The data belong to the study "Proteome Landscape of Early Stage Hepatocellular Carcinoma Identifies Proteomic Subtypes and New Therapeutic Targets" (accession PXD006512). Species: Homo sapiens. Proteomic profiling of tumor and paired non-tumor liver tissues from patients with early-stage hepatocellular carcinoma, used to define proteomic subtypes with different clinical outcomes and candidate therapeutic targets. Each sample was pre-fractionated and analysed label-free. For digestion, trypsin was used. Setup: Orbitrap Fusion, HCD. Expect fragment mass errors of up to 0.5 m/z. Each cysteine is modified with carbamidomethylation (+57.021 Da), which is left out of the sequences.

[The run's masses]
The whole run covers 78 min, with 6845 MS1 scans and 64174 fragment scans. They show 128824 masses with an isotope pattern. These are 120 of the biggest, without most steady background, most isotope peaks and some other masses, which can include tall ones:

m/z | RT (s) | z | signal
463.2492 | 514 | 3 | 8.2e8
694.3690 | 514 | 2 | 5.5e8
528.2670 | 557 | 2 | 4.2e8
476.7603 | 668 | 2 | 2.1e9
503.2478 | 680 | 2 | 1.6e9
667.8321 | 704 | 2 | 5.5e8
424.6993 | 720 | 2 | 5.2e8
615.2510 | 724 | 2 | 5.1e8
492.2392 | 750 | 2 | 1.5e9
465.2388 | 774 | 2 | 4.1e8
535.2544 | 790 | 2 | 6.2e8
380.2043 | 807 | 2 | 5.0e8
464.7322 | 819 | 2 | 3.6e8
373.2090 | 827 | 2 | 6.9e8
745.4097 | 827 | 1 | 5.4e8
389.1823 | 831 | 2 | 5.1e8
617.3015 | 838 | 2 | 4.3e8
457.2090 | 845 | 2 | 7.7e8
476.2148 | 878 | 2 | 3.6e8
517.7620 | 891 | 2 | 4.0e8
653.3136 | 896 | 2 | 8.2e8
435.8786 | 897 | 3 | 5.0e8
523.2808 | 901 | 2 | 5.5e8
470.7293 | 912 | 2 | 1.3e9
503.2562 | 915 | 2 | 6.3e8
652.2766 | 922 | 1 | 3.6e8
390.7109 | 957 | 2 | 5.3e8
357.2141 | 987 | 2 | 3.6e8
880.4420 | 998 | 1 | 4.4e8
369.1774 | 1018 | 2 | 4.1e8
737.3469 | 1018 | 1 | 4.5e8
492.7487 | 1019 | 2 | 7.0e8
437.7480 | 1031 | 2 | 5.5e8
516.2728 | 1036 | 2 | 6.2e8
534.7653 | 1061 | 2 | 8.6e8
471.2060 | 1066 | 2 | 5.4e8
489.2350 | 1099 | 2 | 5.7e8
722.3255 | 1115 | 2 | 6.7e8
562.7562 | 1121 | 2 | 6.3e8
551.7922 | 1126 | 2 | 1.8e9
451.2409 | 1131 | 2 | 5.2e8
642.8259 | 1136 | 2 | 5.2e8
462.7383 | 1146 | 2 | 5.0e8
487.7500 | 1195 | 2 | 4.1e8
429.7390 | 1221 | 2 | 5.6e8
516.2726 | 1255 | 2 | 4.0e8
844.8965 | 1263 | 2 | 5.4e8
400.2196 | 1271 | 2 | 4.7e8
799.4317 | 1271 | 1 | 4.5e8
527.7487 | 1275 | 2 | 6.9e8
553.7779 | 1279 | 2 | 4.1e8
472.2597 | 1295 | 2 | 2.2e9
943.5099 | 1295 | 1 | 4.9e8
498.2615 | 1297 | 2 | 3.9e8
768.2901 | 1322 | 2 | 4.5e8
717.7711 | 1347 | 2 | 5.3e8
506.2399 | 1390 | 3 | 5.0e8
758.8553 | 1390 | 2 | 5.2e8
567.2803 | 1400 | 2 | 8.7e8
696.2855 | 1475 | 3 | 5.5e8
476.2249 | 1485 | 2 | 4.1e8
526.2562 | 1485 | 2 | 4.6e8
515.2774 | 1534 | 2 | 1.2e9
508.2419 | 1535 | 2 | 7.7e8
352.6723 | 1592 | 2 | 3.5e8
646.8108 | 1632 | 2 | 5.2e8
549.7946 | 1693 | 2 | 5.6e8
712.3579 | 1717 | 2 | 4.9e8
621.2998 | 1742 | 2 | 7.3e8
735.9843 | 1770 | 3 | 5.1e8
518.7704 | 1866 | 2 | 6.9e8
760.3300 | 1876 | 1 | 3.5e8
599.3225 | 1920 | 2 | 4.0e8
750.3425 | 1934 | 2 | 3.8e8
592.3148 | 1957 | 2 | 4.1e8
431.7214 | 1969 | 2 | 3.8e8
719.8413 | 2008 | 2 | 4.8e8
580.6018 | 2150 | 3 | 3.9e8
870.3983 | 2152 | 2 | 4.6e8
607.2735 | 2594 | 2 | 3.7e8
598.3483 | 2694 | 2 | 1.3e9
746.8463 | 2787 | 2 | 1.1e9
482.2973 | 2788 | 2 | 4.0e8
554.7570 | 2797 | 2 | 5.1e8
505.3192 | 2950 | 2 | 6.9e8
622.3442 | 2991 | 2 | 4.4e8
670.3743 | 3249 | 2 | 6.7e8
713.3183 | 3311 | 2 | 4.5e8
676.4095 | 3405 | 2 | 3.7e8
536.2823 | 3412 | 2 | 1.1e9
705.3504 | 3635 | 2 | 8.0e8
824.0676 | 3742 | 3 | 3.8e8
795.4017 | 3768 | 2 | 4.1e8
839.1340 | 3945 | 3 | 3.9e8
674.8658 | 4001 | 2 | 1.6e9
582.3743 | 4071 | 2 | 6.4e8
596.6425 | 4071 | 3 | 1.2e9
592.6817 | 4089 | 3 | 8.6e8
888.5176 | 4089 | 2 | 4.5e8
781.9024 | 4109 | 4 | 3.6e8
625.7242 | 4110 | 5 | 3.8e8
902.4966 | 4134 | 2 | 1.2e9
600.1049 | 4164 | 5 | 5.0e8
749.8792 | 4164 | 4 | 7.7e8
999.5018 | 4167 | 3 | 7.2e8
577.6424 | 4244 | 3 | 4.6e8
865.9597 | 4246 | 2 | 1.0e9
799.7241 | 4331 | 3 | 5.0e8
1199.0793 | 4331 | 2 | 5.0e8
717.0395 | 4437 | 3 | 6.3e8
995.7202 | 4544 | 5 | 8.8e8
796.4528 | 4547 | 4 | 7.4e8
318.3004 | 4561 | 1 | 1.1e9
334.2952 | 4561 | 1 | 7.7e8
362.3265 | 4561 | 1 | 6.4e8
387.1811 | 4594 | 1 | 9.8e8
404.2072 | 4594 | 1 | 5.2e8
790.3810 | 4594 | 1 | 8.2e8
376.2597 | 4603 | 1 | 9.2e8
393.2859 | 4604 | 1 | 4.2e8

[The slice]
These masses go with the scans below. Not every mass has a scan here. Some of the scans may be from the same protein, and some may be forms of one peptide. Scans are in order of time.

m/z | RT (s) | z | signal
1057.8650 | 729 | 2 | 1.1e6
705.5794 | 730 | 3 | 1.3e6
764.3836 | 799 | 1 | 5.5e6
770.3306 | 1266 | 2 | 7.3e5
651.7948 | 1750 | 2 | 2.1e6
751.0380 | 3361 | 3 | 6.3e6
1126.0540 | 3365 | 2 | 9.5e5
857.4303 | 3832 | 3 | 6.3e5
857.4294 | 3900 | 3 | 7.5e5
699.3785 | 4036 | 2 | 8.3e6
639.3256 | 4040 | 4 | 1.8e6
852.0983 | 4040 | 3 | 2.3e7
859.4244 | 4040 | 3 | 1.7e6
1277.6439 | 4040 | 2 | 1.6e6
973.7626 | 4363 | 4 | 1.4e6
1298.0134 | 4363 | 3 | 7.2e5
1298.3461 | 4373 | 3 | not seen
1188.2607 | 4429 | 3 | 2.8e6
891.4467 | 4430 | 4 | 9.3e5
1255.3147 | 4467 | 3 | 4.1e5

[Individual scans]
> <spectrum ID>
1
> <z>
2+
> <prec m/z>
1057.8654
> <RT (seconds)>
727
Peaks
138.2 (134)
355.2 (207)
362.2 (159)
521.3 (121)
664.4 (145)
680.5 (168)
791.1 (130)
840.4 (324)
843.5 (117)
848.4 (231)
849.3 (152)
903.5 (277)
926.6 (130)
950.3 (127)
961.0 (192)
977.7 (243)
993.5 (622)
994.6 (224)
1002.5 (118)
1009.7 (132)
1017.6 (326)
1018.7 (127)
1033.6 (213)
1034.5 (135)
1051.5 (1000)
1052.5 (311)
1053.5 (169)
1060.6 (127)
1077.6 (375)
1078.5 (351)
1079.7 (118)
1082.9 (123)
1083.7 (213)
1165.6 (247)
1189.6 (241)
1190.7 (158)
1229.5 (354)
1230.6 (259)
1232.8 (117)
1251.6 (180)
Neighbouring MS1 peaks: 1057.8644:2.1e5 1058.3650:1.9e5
Fragment matches: y_5 680.5; y_6 840.4; y_8 1051.5; y_9 1165.6; b_7 664.4; b_10 950.3; y_8-H2O 1033.6; a_4 362.2; y_8-H2O iso1 1034.5; y_8 iso1 1052.5
Candidates:
1. DGGCCGGDGNNPNCCMNQK	90%
Protein: Xanthine dehydrogenase/oxidase (XDH, P47989)

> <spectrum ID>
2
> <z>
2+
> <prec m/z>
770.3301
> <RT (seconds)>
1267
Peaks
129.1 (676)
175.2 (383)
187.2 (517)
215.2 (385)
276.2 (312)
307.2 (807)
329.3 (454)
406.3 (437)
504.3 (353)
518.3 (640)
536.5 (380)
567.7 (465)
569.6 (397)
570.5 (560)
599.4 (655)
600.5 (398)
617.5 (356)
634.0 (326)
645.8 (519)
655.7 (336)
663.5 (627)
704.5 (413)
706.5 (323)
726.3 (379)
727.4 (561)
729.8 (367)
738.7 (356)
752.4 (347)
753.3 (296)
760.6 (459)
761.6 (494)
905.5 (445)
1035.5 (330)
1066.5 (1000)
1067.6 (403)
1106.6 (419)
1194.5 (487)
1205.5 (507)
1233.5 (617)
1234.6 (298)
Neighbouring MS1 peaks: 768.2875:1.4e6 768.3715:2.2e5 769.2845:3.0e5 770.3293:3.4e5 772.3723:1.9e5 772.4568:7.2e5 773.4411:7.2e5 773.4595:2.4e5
Fragment matches: y_2 307.2; y_3 406.3; y_9 1066.5; y_10 1194.5; y_11²⁺ 663.5; b_2 215.2; b_9 1035.5; b_9²⁺ 518.3; b_11 1233.5; b_11²⁺ 617.5; y_1-H2O 129.1; a_2 187.2; p-H2O²⁺ 761.6; y_9 iso1 1067.6; b_11 iso1 1234.6
Candidates:
1. DVMQGTDEHVVCK, carrying a sodium ion in place of a proton (+21.982 Da) at an undetermined site	90%
Protein: Immunoglobulin heavy constant mu (IGHM, P01871)

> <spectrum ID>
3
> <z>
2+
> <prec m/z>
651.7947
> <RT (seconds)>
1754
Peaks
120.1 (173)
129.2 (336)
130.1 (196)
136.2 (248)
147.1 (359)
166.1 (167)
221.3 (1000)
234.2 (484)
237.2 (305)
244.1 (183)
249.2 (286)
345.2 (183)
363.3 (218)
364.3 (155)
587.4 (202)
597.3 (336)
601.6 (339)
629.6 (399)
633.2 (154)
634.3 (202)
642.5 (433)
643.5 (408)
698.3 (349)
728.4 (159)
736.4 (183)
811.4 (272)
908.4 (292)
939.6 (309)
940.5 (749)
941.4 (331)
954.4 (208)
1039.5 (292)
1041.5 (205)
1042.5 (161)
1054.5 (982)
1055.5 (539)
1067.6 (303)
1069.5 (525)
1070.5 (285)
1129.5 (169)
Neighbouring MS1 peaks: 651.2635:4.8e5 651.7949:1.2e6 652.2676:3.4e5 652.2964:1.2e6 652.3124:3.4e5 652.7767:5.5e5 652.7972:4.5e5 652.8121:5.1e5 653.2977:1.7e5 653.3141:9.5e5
Fragment matches: y_1 147.1; y_2 234.2; y_3 363.3; y_5 597.3; y_6 698.3; y_7 811.4; y_8 939.6; y_9 1054.5; y_10²⁺ 601.6; b_2 249.2; b_8 940.5; b_9 1069.5; y_1-H2O 129.2; y_3-H2O 345.2; b_5-H2O 587.4; a_2 221.3; p-H2O²⁺ 642.5; Imm-F 120.1; b_8 iso1 941.4; y_9 iso1 1055.5; b_9 iso1 1070.5
Candidates:
1. TFDQLTPDESK and a sodium ion in place of a proton (+21.982 Da), position not fixed by the fragments	90%
Protein: Reticulocalbin-1 (RCN1, Q15293)

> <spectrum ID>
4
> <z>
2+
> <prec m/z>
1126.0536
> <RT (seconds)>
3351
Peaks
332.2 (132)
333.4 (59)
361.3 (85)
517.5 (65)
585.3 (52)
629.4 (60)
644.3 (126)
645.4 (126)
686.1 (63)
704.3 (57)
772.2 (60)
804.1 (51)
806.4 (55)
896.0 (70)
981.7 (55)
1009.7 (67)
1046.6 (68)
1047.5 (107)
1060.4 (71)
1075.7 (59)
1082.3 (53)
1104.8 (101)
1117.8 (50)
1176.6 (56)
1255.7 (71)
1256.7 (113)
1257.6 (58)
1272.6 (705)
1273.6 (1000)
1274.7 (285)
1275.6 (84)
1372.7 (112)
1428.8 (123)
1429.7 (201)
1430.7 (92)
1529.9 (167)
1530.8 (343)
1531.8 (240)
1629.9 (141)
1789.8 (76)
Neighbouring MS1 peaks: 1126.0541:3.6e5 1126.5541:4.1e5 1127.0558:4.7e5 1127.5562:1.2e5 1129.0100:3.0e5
Fragment matches: y_3 361.3; y_5 644.3; y_8 1046.6; y_10 1272.6; y_12 1428.8; y_13 1529.9; y_10-NH3 1255.7; b_3-H2O 332.2; b_6-H2O 704.3
Candidates:
1. FTTLCVTGVPENCKPWSVR	90%
Protein: Xanthine dehydrogenase/oxidase (XDH, P47989)

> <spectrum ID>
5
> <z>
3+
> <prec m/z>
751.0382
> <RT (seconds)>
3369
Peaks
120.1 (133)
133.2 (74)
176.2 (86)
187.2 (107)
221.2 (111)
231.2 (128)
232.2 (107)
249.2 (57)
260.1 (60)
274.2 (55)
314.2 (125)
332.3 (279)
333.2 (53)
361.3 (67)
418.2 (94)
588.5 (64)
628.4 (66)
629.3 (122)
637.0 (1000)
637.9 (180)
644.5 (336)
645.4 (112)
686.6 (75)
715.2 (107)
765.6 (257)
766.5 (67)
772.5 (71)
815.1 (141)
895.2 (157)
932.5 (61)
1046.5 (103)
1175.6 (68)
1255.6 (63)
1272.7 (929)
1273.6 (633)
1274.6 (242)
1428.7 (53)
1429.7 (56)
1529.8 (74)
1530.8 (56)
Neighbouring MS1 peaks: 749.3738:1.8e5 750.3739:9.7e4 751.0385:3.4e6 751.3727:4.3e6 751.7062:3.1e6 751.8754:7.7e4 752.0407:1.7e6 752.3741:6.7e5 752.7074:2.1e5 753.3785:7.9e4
The same neutral mass as scan 4, at another charge and at about the same time. The peaks in common include scan 4's y_3, y_5, y_8, y_10, y_12 and y_13.
Fragment matches: y_2 274.2; y_3 361.3; y_5 644.5; y_6 772.5; y_7 932.5; y_8 1046.5; y_9 1175.6; y_9²⁺ 588.5; y_10 1272.7; y_10²⁺ 637.0; y_11²⁺ 686.6; y_12 1428.7; y_12²⁺ 715.2; y_13 1529.8; y_13²⁺ 765.6; y_14²⁺ 815.1; y_15²⁺ 895.2; b_2 249.2; y_10-NH3 1255.6; b_2-H2O 231.2; b_3-H2O 332.3; a_2 221.2; Imm-F 120.1; y_5 iso1 645.4; y_10 iso1 1273.6; y_12 iso1 1429.7; y_13 iso1 1530.8
Candidates:
1. FTTLCVTGVPENCKPWSVR	99%
Protein: Xanthine dehydrogenase/oxidase (XDH, P47989)

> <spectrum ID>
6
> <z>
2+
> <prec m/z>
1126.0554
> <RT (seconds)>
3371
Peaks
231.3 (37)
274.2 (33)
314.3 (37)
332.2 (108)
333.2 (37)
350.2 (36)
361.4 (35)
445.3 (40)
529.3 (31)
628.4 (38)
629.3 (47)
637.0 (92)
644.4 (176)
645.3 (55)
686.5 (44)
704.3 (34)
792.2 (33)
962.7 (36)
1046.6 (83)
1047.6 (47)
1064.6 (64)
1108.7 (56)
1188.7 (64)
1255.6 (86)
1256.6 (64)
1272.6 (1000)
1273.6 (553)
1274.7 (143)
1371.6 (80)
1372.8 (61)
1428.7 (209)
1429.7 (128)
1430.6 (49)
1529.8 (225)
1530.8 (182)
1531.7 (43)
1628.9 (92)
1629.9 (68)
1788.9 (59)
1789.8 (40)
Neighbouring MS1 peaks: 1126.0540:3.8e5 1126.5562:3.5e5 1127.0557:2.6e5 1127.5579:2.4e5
The same neutral mass as scan 5, in a different charge state and at about the same time. The peaks in common include scan 5's y_3, y_5, y_8, y_10, y_10²⁺, y_11²⁺, y_12 and y_13.
Fragment matches: y_2 274.2; y_3 361.4; y_5 644.4; y_8 1046.6; y_10 1272.6; y_10²⁺ 637.0; y_11 1371.6; y_11²⁺ 686.5; y_12 1428.7; y_13 1529.8; y_14 1628.9; y_15 1788.9; b_3 350.2; y_4-H2O 529.3; y_10-NH3 1255.6; b_2-H2O 231.3; b_3-H2O 332.2; b_4-H2O 445.3; b_6-H2O 704.3; y_5 iso1 645.3; y_8 iso1 1047.6; y_10-NH3 iso1 1256.6; y_10 iso1 1273.6; y_12 iso1 1429.7; y_13 iso1 1530.8; y_14 iso1 1629.9; y_15 iso1 1789.8
Candidates:
1. FTTLCVTGVPENCKPWSVR	99%
Protein: Xanthine dehydrogenase/oxidase (XDH, P47989)

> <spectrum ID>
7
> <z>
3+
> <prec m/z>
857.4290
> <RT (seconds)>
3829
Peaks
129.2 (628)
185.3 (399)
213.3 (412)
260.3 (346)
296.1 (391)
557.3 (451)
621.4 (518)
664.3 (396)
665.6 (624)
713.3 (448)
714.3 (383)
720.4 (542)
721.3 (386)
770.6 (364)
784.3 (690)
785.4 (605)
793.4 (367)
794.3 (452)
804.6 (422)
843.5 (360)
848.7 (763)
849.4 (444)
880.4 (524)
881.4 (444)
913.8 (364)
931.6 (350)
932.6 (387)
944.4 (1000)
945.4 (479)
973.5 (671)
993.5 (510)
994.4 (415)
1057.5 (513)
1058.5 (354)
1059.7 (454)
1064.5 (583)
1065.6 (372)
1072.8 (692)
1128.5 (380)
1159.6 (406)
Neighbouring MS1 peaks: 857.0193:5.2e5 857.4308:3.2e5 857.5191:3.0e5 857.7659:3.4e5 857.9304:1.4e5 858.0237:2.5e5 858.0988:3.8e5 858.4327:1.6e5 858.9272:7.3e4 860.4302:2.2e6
Fragment matches: y_7 784.3; y_8 944.4; y_9 1057.5; y_10 1128.5; y_18²⁺ 993.5; b_2 213.3; b_9 973.5; b_10 1072.8; b_12²⁺ 665.6; a_2 185.3; y_6 or y_11²⁺ 621.4; y_8 iso1 945.4; y_9 iso1 1058.5
Candidates:
1. VLFKPGTTEVQELALCYGGM(ox)ANR	90%
Protein: Xanthine dehydrogenase/oxidase (XDH, P47989)

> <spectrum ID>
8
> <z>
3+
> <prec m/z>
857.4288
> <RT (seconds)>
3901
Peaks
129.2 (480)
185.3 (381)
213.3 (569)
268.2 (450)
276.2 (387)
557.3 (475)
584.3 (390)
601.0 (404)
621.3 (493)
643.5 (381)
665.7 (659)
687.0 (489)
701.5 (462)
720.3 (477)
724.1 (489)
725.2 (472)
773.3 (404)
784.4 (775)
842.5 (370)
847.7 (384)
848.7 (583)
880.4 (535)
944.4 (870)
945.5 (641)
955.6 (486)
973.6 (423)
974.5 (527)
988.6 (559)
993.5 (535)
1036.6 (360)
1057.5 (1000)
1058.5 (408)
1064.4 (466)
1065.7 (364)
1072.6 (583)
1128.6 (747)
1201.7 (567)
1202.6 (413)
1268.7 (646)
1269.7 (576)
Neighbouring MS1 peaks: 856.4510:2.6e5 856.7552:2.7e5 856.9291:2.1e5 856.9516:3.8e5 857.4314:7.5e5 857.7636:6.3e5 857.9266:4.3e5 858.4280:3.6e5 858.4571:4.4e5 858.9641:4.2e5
The same precursor as scan 7. Recurring here: that scan's b_9, b_10, b_12²⁺, y_7, y_8, y_9, y_10 and y_18²⁺.
Fragment matches: y_6 621.3; y_7 784.4; y_8 944.4; y_9 1057.5; y_10 1128.6; y_18²⁺ 993.5; b_2 213.3; b_9 973.6; b_10 1072.6; b_11²⁺ 601.0; b_12²⁺ 665.7; b_9-H2O 955.6; a_2 185.3; y_8 iso1 945.5; y_9 iso1 1058.5
Candidates:
1. VLFKPGTTEVQELALCYGGM(ox)ANR	99%
Protein: Xanthine dehydrogenase/oxidase (XDH, P47989)

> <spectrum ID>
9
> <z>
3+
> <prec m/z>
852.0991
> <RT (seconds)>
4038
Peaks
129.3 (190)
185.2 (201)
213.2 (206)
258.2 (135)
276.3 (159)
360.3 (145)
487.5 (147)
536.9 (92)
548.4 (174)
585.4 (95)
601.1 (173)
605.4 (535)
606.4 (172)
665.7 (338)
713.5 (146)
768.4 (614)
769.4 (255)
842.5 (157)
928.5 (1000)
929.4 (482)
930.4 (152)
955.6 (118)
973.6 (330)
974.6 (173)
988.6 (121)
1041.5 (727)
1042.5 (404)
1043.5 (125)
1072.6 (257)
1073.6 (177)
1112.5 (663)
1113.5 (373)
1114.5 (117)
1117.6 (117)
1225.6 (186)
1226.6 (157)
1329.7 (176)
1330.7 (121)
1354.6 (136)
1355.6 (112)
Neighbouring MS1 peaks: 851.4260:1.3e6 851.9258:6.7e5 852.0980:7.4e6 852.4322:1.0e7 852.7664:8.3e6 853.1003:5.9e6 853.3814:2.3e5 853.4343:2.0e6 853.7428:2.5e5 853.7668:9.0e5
Against scan 8, this peptide measures about 15.99 Da lighter. Recurring here: that scan's b_2, b_9, b_10, b_11²⁺ and b_12²⁺. Shifted by that mass: scan 8's y_6 to 605.4, y_7 to 768.4, y_8 to 928.5, y_9 to 1041.5, y_10 to 1112.5.
Fragment matches: y_5 548.4; y_6 605.4; y_7 768.4; y_8 928.5; y_9 1041.5; y_10 1112.5; y_11 1225.6; y_12 1354.6; b_2 213.2; b_5 585.4; b_9 973.6; b_9²⁺ 487.5; b_10 1072.6; b_10²⁺ 536.9; b_11²⁺ 601.1; b_12 1329.7; b_12²⁺ 665.7; b_9-H2O 955.6; a_2 185.2; y_3 or b_3 360.3; y_6 iso1 606.4; y_7 iso1 769.4; y_8 iso1 929.4; b_9 iso1 974.6; y_9 iso1 1042.5; b_10 iso1 1073.6; y_10 iso1 1113.5; y_11 iso1 1226.6; b_12 iso1 1330.7; y_12 iso1 1355.6
Candidates:
1. VLFKPGTTEVQELALCYGGMANR	99%
Protein: Xanthine dehydrogenase/oxidase (XDH, P47989)

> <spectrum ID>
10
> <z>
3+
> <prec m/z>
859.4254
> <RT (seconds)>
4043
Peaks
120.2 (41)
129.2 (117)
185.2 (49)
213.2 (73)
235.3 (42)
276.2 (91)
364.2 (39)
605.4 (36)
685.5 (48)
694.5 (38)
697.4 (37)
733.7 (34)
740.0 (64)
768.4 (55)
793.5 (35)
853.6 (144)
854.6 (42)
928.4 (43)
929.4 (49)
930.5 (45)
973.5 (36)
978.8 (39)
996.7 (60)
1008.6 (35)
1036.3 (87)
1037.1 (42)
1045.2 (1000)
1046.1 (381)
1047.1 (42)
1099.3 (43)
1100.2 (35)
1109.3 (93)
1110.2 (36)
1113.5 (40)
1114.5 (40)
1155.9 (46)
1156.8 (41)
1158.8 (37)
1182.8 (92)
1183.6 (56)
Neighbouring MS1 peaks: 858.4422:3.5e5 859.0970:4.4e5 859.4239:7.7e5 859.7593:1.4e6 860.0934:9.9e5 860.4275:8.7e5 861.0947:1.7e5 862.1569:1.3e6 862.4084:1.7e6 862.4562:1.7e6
Fragment matches: y_6 605.4; y_8 928.4; y_18²⁺ 996.7; y_19²⁺ 1045.2; y_21²⁺ 1182.8; b_2 213.2; b_9 973.5; y_14-H2O²⁺ 793.5; a_2 185.2; y_19-H2O²⁺ or y_19-NH3²⁺ 1036.3; y_20²⁺ or b_20²⁺ 1109.3; p-H2O³⁺ 853.6; Imm-F 120.2
Candidates:
1. VLFKPGTTEVQELALCYGGMANR with a sodium ion in place of a proton (+21.982 Da); the site is not settled	40%
Protein: Xanthine dehydrogenase/oxidase (XDH, P47989), if the peptide is right

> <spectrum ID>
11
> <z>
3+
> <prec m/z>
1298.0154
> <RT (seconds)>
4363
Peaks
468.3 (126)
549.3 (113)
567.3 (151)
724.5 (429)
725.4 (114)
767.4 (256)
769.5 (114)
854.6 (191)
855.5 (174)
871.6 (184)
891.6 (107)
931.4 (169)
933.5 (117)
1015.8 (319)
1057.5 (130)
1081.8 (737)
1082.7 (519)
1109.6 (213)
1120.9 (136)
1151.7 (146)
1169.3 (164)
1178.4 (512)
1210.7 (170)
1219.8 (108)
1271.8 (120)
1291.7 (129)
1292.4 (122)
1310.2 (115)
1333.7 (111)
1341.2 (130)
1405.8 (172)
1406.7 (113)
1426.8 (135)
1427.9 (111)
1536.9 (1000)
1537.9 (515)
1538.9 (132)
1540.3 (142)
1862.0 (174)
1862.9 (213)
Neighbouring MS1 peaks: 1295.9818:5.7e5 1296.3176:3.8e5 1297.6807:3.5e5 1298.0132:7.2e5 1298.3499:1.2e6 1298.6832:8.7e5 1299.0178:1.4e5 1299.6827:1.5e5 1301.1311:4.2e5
Fragment matches: y_6 724.5; y_7 871.6; y_9 1081.8; y_10 1210.7; y_13 1536.9; y_16 1862.0; b_4 468.3; b_5 567.3; b_7 767.4; b_11 1151.7; b_13 1426.8; b_16²⁺ 891.6; b_18²⁺ 1015.8; b_20²⁺ 1120.9; b_21²⁺ 1178.4; b_24²⁺ 1341.2; b_25²⁺ 1405.8; b_5-H2O 549.3; b_9-H2O 933.5; b_21-H2O²⁺ 1169.3; b_8 or y_7-NH3 854.6; p-H2O³⁺ 1291.7; y_6 iso1 725.4; y_9 iso1 1082.7; b_13 iso1 1427.9; y_13 iso1 1537.9; y_16 iso1 1862.9
Candidates:
1. KDHSVSLSPSLFKPEEFTPLDPTQEPIFPPELLR at M+1	90%
Protein: Xanthine dehydrogenase/oxidase (XDH, P47989)

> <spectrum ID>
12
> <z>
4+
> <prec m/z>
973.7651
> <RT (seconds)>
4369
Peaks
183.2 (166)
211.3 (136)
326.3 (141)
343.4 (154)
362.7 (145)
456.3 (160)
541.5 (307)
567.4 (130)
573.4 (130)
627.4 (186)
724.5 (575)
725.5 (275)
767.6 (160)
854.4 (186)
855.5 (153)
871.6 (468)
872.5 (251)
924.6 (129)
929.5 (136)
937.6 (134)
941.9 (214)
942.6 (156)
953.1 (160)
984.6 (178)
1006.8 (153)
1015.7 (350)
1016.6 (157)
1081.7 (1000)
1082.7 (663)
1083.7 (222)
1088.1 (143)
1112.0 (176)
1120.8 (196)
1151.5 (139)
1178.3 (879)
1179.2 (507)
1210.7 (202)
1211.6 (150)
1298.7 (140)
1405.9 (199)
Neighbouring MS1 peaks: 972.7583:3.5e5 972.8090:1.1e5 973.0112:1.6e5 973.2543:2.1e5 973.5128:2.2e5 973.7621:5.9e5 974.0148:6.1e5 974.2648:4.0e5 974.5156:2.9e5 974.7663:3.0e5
Fragment matches: y_5 627.4; y_6 724.5; y_6²⁺ 362.7; y_7 871.6; y_8 984.6; y_9 1081.7; y_9²⁺ 541.5; y_10 1210.7; b_8 854.4; b_11 1151.5; b_12 1298.7; b_18²⁺ 1015.7; b_20²⁺ 1120.8; b_21²⁺ 1178.3; b_25²⁺ 1405.9; b_25³⁺ 937.6; b_5 or b_11-H2O²⁺ 567.4; y_6 iso1 725.5; y_7 iso1 872.5; y_9 iso1 1082.7; y_10 iso1 1211.6
Candidates:
1. KDHSVSLSPSLFKPEEFTPLDPTQEPIFPPELLR at M+1	90%
Protein: Xanthine dehydrogenase/oxidase (XDH, P47989)

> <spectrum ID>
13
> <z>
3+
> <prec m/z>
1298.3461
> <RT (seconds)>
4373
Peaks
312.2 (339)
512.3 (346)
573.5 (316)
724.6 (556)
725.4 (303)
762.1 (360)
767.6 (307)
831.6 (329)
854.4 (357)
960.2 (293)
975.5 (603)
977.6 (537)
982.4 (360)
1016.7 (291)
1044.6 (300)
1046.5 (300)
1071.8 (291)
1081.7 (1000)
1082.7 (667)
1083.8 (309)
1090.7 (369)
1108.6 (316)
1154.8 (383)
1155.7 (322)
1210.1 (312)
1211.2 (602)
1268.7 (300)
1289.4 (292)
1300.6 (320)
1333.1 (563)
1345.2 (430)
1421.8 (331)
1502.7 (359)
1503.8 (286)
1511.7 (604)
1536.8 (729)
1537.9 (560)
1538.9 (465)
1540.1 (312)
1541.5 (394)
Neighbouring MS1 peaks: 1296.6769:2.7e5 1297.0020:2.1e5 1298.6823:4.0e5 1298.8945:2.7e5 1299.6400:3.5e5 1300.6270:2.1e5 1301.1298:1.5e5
Fragment matches: y_6 724.6; y_9 1081.7; y_13 1536.8; y_17²⁺ 982.4; b_7 767.6; b_8 854.4; y_18-H2O²⁺ 1046.5; y_9 iso1 1082.7; y_13 iso1 1537.9
Candidates:
1. KDHSVSLSPSLFKPEEFTPLDPTQEPIFPPELLR at M+2	60%
Protein: Xanthine dehydrogenase/oxidase (XDH, P47989), if the peptide is right

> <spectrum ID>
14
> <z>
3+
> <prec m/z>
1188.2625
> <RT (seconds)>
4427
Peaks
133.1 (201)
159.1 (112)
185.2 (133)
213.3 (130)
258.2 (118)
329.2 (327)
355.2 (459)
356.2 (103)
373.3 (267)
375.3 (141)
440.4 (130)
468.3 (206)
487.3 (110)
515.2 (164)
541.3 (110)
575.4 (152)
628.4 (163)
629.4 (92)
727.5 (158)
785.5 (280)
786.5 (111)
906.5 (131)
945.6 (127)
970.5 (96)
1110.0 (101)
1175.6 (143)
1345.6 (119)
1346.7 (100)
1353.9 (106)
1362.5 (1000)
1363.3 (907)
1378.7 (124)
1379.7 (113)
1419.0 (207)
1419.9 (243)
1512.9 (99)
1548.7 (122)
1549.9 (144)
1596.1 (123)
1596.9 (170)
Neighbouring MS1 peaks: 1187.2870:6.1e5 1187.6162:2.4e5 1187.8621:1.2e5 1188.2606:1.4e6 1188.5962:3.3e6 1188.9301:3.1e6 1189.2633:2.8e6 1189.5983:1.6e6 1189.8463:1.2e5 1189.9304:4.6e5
Fragment matches: y_3 375.3; y_5 575.4; y_7 785.5; y_8 945.6; y_13 1378.7; y_15 1548.7; y_26²⁺ 1362.5; y_27²⁺ 1419.0; y_30²⁺ 1596.1; b_2 213.3; b_3 373.3; b_5 541.3; b_6 727.5; y_2-H2O 258.2; b_3-H2O 355.2; a_2 185.2; Imm-W 159.1; b_3-H2O iso1 356.2; y_7 iso1 786.5; y_13 iso1 1379.7; y_15 iso1 1549.9
Candidates:
1. IVCPAWIPELNSVEHGPDGISFGAACPLSIVEK	90%
Protein: Xanthine dehydrogenase/oxidase (XDH, P47989)

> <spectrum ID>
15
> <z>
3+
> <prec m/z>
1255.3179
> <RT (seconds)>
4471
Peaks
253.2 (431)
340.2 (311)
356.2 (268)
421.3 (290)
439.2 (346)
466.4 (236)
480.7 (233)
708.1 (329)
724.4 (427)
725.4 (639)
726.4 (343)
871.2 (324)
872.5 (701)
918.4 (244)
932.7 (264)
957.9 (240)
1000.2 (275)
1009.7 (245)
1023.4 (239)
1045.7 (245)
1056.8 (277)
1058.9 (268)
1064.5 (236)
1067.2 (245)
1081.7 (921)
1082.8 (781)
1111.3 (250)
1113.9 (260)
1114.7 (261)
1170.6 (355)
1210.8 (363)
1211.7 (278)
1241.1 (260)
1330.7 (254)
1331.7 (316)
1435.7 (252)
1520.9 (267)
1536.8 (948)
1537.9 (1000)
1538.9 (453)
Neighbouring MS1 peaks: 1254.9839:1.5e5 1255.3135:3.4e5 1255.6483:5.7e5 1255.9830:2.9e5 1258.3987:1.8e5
Fragment matches: y_6 724.4; y_7 871.2; y_9 1081.7; y_10 1210.8; y_13 1536.8; b_2 253.2; b_3 340.2; b_4 439.2; b_10 1023.4; b_11 1170.6; b_18²⁺ 1000.2; b_19²⁺ 1056.8; b_20²⁺ 1113.9; y_19-H2O²⁺ 1111.3; b_4-H2O 421.3; y_9 iso1 1082.8; y_10 iso1 1211.7; y_13 iso1 1537.9
Candidates:
1. DHSVSLSPSLFKPEEFTPLDPTQEPIFPPELLR at M+1	90%
Protein: Xanthine dehydrogenase/oxidase (XDH, P47989)

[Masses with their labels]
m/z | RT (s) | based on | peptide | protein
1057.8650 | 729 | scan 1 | DGGCCGGDGNNPNCCMNQK | XDH
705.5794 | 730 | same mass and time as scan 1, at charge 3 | DGGCCGGDGNNPNCCMNQK | XDH
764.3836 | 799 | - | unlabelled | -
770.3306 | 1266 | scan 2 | DVMQGTDEHVVCK with a sodium ion in place of a proton (+21.982 Da); the site is not settled | IGHM
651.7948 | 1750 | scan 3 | TFDQLTPDESK + a sodium ion in place of a proton (+21.982 Da) (site open) | RCN1
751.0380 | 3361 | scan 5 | FTTLCVTGVPENCKPWSVR | XDH
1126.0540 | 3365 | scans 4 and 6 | FTTLCVTGVPENCKPWSVR | XDH
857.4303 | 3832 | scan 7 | VLFKPGTTEVQELALCYGGM(ox)ANR | XDH
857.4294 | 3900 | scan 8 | VLFKPGTTEVQELALCYGGM(ox)ANR | XDH
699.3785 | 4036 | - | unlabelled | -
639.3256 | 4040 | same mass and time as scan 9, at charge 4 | VLFKPGTTEVQELALCYGGMANR | XDH
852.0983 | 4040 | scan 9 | VLFKPGTTEVQELALCYGGMANR | XDH
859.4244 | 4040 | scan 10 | VLFKPGTTEVQELALCYGGMANR + a sodium ion in place of a proton (+21.982 Da) (site open) (only a guess) | XDH, if the peptide is right
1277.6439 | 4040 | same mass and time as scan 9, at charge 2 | VLFKPGTTEVQELALCYGGMANR | XDH
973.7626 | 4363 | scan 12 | KDHSVSLSPSLFKPEEFTPLDPTQEPIFPPELLR at M+1 | XDH
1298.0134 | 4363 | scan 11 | KDHSVSLSPSLFKPEEFTPLDPTQEPIFPPELLR at M+1 | XDH
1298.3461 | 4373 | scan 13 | KDHSVSLSPSLFKPEEFTPLDPTQEPIFPPELLR at M+2 (uncertain) | XDH, if the peptide is right
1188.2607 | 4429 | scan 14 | IVCPAWIPELNSVEHGPDGISFGAACPLSIVEK | XDH
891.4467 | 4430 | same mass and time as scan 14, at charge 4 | IVCPAWIPELNSVEHGPDGISFGAACPLSIVEK | XDH
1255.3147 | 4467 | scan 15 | DHSVSLSPSLFKPEEFTPLDPTQEPIFPPELLR at M+1 | XDH

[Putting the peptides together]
- Scans 1, 4, 5, 6, 7, 8, 9, 11, 12, 14 and 15: 6 peptides of Xanthine dehydrogenase/oxidase (XDH, P47989). These scans cover residues 166-218, 278-310, 440-462 and 1314-1332 of its 1333 residues. Scans 10 and 13 may belong here too.